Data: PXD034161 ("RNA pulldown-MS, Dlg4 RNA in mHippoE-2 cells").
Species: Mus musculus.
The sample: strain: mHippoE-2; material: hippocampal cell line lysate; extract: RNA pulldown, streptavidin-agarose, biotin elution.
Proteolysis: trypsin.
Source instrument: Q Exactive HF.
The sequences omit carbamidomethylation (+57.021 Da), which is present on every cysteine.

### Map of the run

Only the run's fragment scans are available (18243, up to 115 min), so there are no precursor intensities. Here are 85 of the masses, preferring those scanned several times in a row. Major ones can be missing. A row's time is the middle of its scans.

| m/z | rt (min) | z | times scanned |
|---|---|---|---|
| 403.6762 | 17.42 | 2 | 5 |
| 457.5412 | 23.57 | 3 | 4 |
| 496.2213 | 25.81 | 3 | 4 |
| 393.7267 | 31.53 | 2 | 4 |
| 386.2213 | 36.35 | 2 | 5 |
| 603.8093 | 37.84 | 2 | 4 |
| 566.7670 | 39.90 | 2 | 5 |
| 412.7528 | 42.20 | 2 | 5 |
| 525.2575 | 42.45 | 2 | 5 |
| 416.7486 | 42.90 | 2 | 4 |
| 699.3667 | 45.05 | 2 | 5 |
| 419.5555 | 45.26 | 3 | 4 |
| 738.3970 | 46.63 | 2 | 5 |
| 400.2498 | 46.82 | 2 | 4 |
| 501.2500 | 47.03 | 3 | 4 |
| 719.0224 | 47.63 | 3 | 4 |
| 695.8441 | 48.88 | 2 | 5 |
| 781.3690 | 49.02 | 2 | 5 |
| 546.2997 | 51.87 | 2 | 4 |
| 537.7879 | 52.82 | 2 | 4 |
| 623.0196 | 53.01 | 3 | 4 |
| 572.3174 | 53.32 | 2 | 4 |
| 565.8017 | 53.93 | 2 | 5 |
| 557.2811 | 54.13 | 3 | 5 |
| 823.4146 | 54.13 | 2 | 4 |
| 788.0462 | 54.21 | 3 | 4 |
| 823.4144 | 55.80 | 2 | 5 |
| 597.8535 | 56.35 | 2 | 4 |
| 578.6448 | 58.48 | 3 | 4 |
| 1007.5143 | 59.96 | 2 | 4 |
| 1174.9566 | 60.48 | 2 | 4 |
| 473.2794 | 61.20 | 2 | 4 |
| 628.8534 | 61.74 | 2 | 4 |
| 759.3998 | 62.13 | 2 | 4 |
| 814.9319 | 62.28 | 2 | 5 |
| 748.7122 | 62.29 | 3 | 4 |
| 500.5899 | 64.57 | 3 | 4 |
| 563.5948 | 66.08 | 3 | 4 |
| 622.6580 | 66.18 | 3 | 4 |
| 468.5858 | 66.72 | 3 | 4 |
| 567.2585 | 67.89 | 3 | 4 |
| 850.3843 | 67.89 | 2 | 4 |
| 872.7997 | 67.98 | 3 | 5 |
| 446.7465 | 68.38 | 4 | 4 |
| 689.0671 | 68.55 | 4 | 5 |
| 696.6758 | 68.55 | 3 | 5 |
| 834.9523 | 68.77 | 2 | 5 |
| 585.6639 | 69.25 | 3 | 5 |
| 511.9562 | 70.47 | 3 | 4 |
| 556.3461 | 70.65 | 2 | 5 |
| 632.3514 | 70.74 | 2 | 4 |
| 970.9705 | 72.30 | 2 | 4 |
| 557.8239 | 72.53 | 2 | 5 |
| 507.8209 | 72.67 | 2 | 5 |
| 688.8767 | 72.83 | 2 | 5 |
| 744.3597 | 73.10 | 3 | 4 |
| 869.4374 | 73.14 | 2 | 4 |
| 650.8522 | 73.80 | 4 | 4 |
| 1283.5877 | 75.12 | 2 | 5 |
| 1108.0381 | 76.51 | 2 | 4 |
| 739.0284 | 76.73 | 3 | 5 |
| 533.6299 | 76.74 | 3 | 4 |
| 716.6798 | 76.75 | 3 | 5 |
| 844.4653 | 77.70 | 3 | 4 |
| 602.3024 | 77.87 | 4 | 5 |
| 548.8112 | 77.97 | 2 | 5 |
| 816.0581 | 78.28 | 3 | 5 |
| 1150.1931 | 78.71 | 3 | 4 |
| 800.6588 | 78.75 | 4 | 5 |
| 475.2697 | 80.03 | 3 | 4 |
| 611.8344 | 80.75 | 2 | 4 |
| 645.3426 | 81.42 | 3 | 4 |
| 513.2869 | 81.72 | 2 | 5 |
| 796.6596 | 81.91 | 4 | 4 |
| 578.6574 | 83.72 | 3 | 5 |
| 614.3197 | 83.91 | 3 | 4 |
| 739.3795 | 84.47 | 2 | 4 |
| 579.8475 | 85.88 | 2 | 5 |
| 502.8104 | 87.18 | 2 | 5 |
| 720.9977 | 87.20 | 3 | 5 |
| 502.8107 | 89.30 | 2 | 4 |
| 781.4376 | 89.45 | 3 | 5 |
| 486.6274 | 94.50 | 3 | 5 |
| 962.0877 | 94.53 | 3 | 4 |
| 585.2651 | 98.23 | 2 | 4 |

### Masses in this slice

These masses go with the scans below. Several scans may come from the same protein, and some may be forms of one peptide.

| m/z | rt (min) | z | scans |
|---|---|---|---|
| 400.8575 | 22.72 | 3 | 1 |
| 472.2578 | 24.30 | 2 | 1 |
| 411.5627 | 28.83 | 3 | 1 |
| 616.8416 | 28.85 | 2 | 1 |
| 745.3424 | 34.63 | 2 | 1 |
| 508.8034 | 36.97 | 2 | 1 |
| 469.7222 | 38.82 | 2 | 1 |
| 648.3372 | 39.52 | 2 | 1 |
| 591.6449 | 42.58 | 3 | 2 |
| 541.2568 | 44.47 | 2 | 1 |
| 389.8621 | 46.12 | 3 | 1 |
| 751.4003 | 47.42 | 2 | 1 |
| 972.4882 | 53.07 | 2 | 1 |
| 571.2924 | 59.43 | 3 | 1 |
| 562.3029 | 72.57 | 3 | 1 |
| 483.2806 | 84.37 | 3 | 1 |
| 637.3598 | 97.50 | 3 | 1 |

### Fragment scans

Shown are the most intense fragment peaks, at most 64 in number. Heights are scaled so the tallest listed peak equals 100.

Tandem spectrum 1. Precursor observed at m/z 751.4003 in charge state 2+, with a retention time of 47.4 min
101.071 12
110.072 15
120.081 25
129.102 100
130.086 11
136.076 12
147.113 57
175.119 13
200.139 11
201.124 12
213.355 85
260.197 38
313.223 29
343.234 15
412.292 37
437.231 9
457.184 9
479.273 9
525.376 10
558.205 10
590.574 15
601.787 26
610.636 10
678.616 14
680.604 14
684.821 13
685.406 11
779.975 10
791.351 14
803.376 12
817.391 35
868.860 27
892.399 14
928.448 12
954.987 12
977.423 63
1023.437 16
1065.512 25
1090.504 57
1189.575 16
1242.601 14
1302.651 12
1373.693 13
Labelled peaks: 147.113: y1 +K, 260.197: y2 +L, 817.391: y7, 977.423: y8 +C, 1090.504: y9 +I, 1189.575: y10 +V, 1302.651: y11 +I, 1373.693: y12 +A, 200.139: b2 +KA, 313.223: b3 +I, 412.292: b4 +V, 525.376: b5 +I, 685.406: b6 +C, 1242.601: b11, 129.102: y1-H2O, 130.086: y1-NH3, 558.205: internal PTDED
First choice: KAIVICPTDEDLK [99%]

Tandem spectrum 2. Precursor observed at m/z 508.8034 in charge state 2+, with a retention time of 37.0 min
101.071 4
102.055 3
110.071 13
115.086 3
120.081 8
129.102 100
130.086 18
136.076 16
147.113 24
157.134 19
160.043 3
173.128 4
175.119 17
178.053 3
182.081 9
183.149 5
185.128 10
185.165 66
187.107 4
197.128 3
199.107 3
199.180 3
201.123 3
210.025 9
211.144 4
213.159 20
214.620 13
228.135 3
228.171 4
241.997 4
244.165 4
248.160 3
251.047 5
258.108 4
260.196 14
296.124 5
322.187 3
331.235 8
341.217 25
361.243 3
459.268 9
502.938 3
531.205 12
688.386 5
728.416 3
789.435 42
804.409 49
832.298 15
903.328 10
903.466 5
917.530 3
Labelled peaks: 147.113: y1 +K, 260.196: y2 +L, 331.235: y3 +A, 688.386: y6 +EID, 789.435: y7 +T, 917.530: y8 +K, 459.268: y8++, 228.171: b2 +VK, 129.102: y1-H2O, 130.086: y1-NH3, 211.144: b2-NH3, 102.055: immonium E
First choice: VKTEIDALK [99%]

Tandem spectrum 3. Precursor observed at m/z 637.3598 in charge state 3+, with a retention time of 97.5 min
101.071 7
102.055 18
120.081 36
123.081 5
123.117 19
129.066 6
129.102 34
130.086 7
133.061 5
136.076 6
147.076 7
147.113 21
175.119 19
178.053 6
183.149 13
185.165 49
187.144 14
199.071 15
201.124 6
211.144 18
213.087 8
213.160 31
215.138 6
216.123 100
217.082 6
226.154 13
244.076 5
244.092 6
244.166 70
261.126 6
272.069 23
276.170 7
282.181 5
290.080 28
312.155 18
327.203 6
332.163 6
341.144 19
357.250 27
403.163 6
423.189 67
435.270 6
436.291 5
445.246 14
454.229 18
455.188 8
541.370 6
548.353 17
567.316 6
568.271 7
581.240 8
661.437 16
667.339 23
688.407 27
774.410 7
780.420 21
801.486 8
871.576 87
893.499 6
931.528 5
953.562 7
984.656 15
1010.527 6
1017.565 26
Labelled peaks: 147.113: y1 +K, 244.166: y2 +P, 357.250: y3 +L, 541.370: y5 +AI, 688.407: y6 +M(ox), 801.486: y7 +I, 1017.565: y9 +SE, 213.160: b2 +LV, 327.203: b3 +N, 667.339: b6 +PDQ, 780.420: b7 +L, 129.102: y1-H2O, 130.086: y1-NH3, 226.154: y2-H2O, 953.562: y9-CH4SO, 185.165: a2, 332.163: internal IM(ox)A, 341.144: internal PDQ, 445.246: internal IM(ox)AI, 454.229: internal PDQL, 455.188: internal NPDQ, 567.316: internal PDQLL, 101.071: immonium Q, 102.055: immonium E
First choice: LVNPDQLLSEIM(ox)AILPK [99%]
Probably mixed in: ECLPLIIFLR (2+), giving 175.119: y1, 290.080: b2, 403.163: b3, 435.270: y3, 548.353: y4, 661.437: y5, 871.576: y7, 984.656: y8

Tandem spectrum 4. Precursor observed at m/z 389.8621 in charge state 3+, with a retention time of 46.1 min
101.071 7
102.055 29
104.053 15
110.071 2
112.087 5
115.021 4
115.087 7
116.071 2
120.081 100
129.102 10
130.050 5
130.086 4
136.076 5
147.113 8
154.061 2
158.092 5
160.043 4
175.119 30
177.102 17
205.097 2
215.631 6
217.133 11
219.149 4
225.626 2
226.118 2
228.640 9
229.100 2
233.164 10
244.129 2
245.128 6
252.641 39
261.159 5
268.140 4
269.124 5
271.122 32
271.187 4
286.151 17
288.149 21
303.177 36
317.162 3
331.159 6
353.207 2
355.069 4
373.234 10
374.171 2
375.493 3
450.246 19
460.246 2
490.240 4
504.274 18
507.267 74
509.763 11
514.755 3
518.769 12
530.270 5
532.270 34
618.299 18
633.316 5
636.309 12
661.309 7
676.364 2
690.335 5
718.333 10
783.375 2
Labelled peaks: 175.119: y1 +R, 303.177: y2 +Q, 450.246: y3 +F, 225.626: y3++, 507.267: y4 +G, 636.309: y5 +E, 783.375: y6 +F, 518.769: y8++ +RP, 288.149: b2 +MR, 532.270: b4 +PF, 661.309: b5 +E, 331.159: b5++, 718.333: b6 +G, 158.092: y1-NH3, 286.151: y2-NH3, 490.240: y4-NH3, 618.299: y5-H2O, 509.763: y8-H2O++, 271.122: b2-NH3, 504.274: a4, 633.316: a5, 690.335: a6, 177.102: internal GF-CO, 205.097: internal GF, 217.133: internal PF-CO, 245.128: internal PF, 374.171: internal PFE, 530.270: internal RPFE, 101.071: immonium Q, 102.055: immonium E, 104.053: immonium M, 112.087: immonium R-NH3, 120.081: immonium F
First choice: MRPFEGFQR [99%]

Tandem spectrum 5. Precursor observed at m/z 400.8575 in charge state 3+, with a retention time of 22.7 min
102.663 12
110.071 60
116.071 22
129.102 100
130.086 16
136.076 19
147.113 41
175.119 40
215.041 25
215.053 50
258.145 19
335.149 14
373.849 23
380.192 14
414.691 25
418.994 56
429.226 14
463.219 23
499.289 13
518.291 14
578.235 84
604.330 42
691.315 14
Labelled peaks: 175.119: y1 +R, 335.149: y2 +C, 578.235: y4 +NE, 691.315: y5 +I, 414.691: y6++ +H, 463.219: y7++ +P, 110.071: immonium H
First choice: KM(ox)PHINECR [99%]

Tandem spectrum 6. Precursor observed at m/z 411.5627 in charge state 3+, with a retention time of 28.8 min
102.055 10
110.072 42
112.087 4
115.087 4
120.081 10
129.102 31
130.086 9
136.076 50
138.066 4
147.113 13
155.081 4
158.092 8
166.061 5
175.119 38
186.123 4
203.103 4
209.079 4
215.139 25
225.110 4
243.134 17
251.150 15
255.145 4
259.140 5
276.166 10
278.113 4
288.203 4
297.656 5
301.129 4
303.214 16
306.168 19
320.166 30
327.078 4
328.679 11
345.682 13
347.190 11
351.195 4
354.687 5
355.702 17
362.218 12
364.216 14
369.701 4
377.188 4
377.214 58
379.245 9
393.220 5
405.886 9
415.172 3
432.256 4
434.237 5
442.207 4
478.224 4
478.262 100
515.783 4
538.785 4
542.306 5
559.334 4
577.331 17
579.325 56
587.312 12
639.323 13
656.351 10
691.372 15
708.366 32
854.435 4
Labelled peaks: 175.119: y1 +R, 276.166: y2 +T, 377.214: y3 +T, 478.262: y4 +T, 577.331: y5 +V, 691.372: y6 +N, 854.435: y7 +Y, 379.245: b3 +KLH, 542.306: b4 +Y, 656.351: b5 +N, 328.679: b5++, 158.092: y1-NH3, 259.140: y2-NH3, 362.218: b3-NH3, 639.323: b5-NH3, 320.166: b5-NH3++, 369.701: b6-NH3++, 405.886: parent-NH3+++, 203.103: internal TT, 251.150: internal LH, 278.113: internal YN, 301.129: internal HY, 415.172: internal HYN, 110.072: immonium H, 112.087: immonium R-NH3, 136.076: immonium Y
First choice: KLHYNVTTTR [99%]

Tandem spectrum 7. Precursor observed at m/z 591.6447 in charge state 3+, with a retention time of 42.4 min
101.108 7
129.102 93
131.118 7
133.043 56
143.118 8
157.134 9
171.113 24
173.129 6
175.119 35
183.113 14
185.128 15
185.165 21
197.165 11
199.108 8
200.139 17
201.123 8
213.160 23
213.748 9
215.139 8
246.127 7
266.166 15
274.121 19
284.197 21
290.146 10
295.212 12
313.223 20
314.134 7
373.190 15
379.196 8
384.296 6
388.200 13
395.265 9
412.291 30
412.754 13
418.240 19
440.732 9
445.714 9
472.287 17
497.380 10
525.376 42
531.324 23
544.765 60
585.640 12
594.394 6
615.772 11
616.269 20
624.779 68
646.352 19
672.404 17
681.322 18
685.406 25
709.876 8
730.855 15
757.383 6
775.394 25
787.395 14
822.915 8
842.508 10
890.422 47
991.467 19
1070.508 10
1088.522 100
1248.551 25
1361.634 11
Compared with scan 1, this peptide measures about 271.13 Da heavier. Shared peaks include scan 1's b2, b3, b4, b5 and b6. Shifted by that mass: scan 1's y1 to 418.240 (y3 here), y2 to 531.324 (y4 here), y7 to 1088.522 (y9 here), y8 to 1248.551 (y10 here), y9 to 1361.634 (y11 here).
Labelled peaks: 175.119: y1 +R, 290.146: y2 +D, 418.240: y3 +K, 531.324: y4 +L, 266.166: y4++, 646.352: y5 +D, 775.394: y6 +E, 388.200: y6++, 890.422: y7 +D, 445.714: y7++, 991.467: y8 +T, 1088.522: y9 +P, 544.765: y9++, 1248.551: y10 +C, 624.779: y10++, 1361.634: y11 +I, 681.322: y11++, 730.855: y12++ +V, 787.395: y13++ +I, 822.915: y14++ +A, 200.139: b2 +KA, 313.223: b3 +I, 412.291: b4 +V, 525.376: b5 +I, 685.406: b6 +C, 757.383: y6-H2O, 379.196: y6-H2O++, 1070.508: y9-H2O, 615.772: y10-H2O++, 616.269: y10-NH3++, 183.113: b2-NH3, 295.212: b3-H2O, 395.265: b4-NH3, 101.108: a1, 384.296: a4, 497.380: a5, 585.640: parent-H2O+++, 157.134: internal AI-CO, 171.113: internal PT-CO, 185.128: internal AI, 185.165: internal IV-CO, 199.108: internal PT, 213.160: internal IV, 246.127: internal IC-CO, 274.121: internal IC, 284.197: internal AIV, 314.134: internal PTD, 373.190: internal VIC, 133.043: immonium C(cam)
First choice: KAIVICPTDEDLKDR [99%]

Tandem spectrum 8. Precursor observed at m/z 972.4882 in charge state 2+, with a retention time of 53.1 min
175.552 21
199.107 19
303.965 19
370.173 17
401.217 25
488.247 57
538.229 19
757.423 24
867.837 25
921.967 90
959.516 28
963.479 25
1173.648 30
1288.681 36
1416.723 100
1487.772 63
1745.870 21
Labelled peaks: 401.217: y3 +PER, 488.247: y4 +S, 757.423: y7 +GVI, 959.516: y9 +TT, 1173.648: y11 +TL, 1288.681: y12 +D, 1416.723: y14 +GA, 1487.772: y15 +A, 1745.870: y18 +GNS, 921.967: y19++ +P, 199.107: b2 +TP, 370.173: b4 +GN, 963.479: parent-H2O++
First choice: TPGNSAGADTLTTGVISPER [99%]

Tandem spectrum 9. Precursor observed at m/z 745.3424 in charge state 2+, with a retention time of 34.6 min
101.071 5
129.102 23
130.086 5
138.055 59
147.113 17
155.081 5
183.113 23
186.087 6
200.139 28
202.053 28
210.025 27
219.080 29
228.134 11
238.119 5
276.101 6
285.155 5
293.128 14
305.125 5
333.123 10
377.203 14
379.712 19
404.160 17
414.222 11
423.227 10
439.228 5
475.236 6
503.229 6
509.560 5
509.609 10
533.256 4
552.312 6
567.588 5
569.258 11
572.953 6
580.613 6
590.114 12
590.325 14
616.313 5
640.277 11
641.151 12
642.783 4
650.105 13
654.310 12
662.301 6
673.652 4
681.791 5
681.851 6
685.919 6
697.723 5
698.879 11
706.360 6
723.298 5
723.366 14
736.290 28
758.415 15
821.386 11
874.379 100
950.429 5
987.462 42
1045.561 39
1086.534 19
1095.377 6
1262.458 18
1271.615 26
Labelled peaks: 147.113: y1 +K, 533.256: y4 +EQE, 662.301: y5 +E, 874.379: y7 +PD, 987.462: y8 +L, 1086.534: y9 +V, 1271.615: y11 +GQ, 219.080: b2 +AM(ox), 276.101: b3 +G, 404.160: b4 +Q, 503.229: b5 +V, 616.313: b6 +L, 129.102: y1-H2O, 130.086: y1-NH3, 155.081: b2-CH4SO, 439.228: b5-CH4SO, 552.312: b6-CH4SO, 475.236: a5, 285.155: internal GQV, 333.123: internal M(ox)GQ, 101.071: immonium Q
First choice: AM(ox)GQVLPDEEQEK [99%]

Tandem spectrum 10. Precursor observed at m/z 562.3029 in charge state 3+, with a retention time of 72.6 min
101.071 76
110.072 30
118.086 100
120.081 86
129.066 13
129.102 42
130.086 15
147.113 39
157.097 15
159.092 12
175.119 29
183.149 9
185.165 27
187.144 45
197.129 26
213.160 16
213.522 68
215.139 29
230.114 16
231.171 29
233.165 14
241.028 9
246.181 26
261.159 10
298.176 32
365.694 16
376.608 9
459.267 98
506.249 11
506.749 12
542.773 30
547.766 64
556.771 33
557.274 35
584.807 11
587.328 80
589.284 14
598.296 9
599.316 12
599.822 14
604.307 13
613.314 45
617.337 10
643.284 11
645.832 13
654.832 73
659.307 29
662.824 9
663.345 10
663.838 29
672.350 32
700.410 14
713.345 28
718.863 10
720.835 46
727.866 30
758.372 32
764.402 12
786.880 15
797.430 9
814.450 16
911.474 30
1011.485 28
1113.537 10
Labelled peaks: 118.086: y1 +V, 231.171: y2 +I, 643.284: b5, 1011.485: b9, 506.249: b9++, 556.771: b10++ +T, 613.314: b11++ +L, 663.838: b12++ +T, 727.866: b13++ +Q, 213.160: y2-H2O, 547.766: b10-H2O++, 604.307: b11-H2O++, 654.832: b12-H2O++, 718.863: b13-H2O++, 101.071: immonium Q, 110.072: immonium H, 120.081: immonium F, 506.749: b9++ M+1, 557.274: b10++ M+1
First choice: FDDHKGPTITLTQIV [85%]

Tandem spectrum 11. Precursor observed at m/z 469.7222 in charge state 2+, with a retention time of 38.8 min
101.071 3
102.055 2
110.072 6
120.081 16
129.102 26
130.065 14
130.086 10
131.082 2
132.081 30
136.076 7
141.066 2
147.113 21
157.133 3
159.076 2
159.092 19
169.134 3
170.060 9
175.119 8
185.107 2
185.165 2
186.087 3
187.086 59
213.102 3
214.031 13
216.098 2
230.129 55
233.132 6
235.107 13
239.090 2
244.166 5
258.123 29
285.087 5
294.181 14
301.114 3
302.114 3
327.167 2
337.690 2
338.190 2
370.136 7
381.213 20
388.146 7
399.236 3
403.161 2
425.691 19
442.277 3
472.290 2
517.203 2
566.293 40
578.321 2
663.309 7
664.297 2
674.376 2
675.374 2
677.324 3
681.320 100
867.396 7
Labelled peaks: 147.113: y1 +K, 294.181: y2 +F, 381.213: y3 +S, 566.293: y5 +GQ, 681.320: y6 +D, 867.396: y7 +W, 258.123: b2 +AW, 129.102: y1-H2O, 130.086: y1-NH3, 663.309: y6-H2O, 664.297: y6-NH3, 425.691: y7-NH3++, 230.129: a2, 186.087: internal GQ, 216.098: internal QS, 235.107: internal SF, 301.114: internal DGQ, 302.114: internal WD, 388.146: internal DGQS, 101.071: immonium Q, 120.081: immonium F, 159.092: immonium W
First choice: AWDGQSFK [99%]

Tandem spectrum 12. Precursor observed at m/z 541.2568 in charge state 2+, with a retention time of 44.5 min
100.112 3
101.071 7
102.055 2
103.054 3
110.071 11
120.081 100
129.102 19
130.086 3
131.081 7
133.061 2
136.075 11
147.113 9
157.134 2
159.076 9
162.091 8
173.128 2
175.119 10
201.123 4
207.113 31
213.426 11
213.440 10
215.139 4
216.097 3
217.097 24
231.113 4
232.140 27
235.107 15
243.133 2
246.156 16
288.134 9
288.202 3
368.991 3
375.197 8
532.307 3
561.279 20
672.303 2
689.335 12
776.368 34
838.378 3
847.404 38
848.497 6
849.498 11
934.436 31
Labelled peaks: 175.119: y1 +R, 246.156: y2 +A, 375.197: y3 +E, 561.279: y4 +W, 689.335: y5 +Q, 776.368: y6 +S, 847.404: y7 +A, 934.436: y8 +S, 235.107: b2 +FS, 672.303: y5-NH3, 217.097: b2-H2O, 288.134: b3-H2O, 207.113: a2, 131.081: internal SA-CO, 159.076: internal SA, 216.097: internal SQ, 101.071: immonium Q, 102.055: immonium E, 120.081: immonium F
First choice: FSASQWEAR [99%]

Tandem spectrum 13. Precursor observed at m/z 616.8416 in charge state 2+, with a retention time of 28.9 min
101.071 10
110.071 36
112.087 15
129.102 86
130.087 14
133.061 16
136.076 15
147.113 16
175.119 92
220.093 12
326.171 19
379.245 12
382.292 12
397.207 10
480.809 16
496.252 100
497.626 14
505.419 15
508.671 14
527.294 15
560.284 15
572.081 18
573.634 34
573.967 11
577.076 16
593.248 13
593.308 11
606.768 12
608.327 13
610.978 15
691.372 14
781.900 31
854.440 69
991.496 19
Same neutral mass as scan 6, in a different charge state and at about the same time. Shared peaks include that scan's b3, y1, y6 and y7.
Labelled peaks: 175.119: y1 +R, 691.372: y6, 854.440: y7 +Y, 991.496: y8 +H, 496.252: y8++, 379.245: b3 +KLH, 608.327: parent-NH3++, 110.071: immonium H, 112.087: immonium R-NH3, 136.076: immonium Y
First choice: KLHYNVTTTR [90%]

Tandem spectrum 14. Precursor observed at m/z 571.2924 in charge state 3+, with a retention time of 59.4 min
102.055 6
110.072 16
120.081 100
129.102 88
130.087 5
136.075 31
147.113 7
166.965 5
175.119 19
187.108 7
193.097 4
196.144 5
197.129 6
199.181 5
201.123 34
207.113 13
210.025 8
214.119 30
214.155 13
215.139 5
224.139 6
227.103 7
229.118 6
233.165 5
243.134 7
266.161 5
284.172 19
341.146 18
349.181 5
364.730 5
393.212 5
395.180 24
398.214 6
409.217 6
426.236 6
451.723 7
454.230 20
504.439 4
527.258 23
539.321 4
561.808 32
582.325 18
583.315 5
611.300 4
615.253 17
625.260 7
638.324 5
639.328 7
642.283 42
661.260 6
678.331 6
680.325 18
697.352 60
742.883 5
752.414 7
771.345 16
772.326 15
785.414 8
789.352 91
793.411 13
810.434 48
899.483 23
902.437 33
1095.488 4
Labelled peaks: 147.113: y1 +K, 284.172: y2 +H, 398.214: y3 +N, 527.258: y4 +E, 642.283: y5 +D, 789.352: y6 +F, 395.180: y6++, 902.437: y7 +L, 451.723: y7++, 678.331: y11++, 229.118: b2 +DL, 583.315: b5 +KPE, 697.352: b6 +N, 349.181: b6++, 810.434: b7 +L, 129.102: y1-H2O, 130.087: y1-NH3, 266.161: y2-H2O, 625.260: y5-NH3, 771.345: y6-H2O, 772.326: y6-NH3, 680.325: b6-NH3, 793.411: b7-NH3, 201.123: a2, 227.103: internal PE, 341.146: internal PEN, 454.230: internal PENL, 102.055: immonium E, 110.072: immonium H, 120.081: immonium F
First choice: DLKPENLLFDENHK [99%]

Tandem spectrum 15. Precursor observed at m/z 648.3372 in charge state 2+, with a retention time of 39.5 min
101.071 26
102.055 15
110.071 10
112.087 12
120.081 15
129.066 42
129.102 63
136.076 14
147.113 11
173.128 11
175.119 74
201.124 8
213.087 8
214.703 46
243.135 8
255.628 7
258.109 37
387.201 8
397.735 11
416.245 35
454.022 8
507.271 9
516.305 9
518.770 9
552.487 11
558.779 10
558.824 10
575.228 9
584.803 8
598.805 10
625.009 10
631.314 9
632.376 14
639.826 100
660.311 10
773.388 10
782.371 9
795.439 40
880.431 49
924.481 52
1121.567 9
Relative to scan 4, the neutral mass is about 128.10 Da heavier. Recurring here: that scan's y1, y4 and y8++. Shifted by that mass: that scan's b2 to 416.245 (b3 here).
Labelled peaks: 175.119: y1 +R, 507.271: y4 +GFQ, 880.431: y7 +PFE, 518.770: y8++ +R, 416.245: b3 +KMR, 1121.567: b9, 639.826: parent-NH3++, 101.071: immonium Q, 102.055: immonium E, 112.087: immonium R-NH3, 120.081: immonium F
First choice: KMRPFEGFQR [90%]

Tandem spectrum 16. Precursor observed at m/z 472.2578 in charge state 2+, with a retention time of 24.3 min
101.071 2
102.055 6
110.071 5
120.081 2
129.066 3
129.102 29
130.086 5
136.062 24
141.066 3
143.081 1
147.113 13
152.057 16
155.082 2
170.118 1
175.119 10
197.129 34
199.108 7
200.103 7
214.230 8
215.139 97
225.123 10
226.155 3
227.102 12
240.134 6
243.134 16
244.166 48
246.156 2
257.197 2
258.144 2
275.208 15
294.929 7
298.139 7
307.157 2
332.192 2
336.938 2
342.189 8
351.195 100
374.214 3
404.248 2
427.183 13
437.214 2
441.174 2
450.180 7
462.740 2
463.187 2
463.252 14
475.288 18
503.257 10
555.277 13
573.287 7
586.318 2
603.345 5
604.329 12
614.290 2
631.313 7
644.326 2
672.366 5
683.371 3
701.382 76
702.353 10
Labelled peaks: 147.113: y1 +K, 275.208: y2 +K, 404.248: y3 +E, 475.288: y4 +A, 604.329: y5 +E, 701.382: y6 +P, 351.195: y6++, 243.134: b2 +EL, 129.102: y1-H2O, 130.086: y1-NH3, 257.197: y2-H2O, 586.318: y5-H2O, 683.371: y6-H2O, 342.189: y6-H2O++, 225.123: b2-H2O, 102.055: a1, 215.139: a2, 463.252: parent-H2O++, 199.108: internal PE-CO, 227.102: internal PE, 240.134: internal EK-H2O, 258.144: internal EK, 298.139: internal PEA, 427.183: internal PEAE, 555.277: internal PEAEK
First choice: ELPEAEKK [99%]

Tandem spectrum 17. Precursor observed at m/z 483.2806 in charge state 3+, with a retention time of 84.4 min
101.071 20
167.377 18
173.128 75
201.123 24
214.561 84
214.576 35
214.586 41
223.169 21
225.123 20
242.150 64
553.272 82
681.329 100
Labelled peaks: 553.272: y4, 681.329: y5 +Q, 201.123: b2 +SL, 173.128: a2, 242.150: internal LQ, 101.071: immonium Q
First choice: SLVLQLIQSYQR [90%]

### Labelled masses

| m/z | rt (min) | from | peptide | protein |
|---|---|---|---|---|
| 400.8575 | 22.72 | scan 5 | KM(ox)PHINECR | Las1l |
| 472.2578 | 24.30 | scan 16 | ELPEAEKK | Tfam |
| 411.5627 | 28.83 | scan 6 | KLHYNVTTTR | Melk |
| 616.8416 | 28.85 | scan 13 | KLHYNVTTTR | Melk |
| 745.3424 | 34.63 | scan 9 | AM(ox)GQVLPDEEQEK | Las1l |
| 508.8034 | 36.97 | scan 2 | VKTEIDALK | Melk |
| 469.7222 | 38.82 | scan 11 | AWDGQSFK | Las1l |
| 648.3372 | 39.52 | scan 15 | KMRPFEGFQR | Hnrnpul1 |
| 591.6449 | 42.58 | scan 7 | KAIVICPTDEDLKDR | Hnrnpul1 |
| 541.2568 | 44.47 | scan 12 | FSASQWEAR | Las1l |
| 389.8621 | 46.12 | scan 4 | MRPFEGFQR | Hnrnpul1 |
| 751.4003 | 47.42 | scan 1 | KAIVICPTDEDLK | Hnrnpul1 |
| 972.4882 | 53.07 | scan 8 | TPGNSAGADTLTTGVISPER | Melk |
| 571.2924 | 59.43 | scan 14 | DLKPENLLFDENHK | Melk |
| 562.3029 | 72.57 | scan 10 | FDDHKGPTITLTQIV | Atp6ap1 |
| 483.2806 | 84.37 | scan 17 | SLVLQLIQSYQR | Senp3 |
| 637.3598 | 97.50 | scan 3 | LVNPDQLLSEIM(ox)AILPK | Melk |

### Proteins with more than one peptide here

- Scans 1, 4, 7 and 15: 4 peptides of Heterogeneous nuclear ribonucleoprotein U-like protein 1 (Hnrnpul1, Q8VDM6). These scans cover residues 518-542 of its 859 residues.
- Scans 2, 3, 6, 8, 13 and 14: 5 peptides of Maternal embryonic leucine zipper kinase (Melk, Q61846). These scans cover residues 54-62, 132-145, 474-493 and 550-576 of its 643 residues.
- Scans 5, 9, 11 and 12: 4 peptides of Ribosomal biogenesis protein LAS1L (Las1l, A2BE28). These scans cover residues 7-14, 147-155, 424-432 and 471-483 of its 776 residues.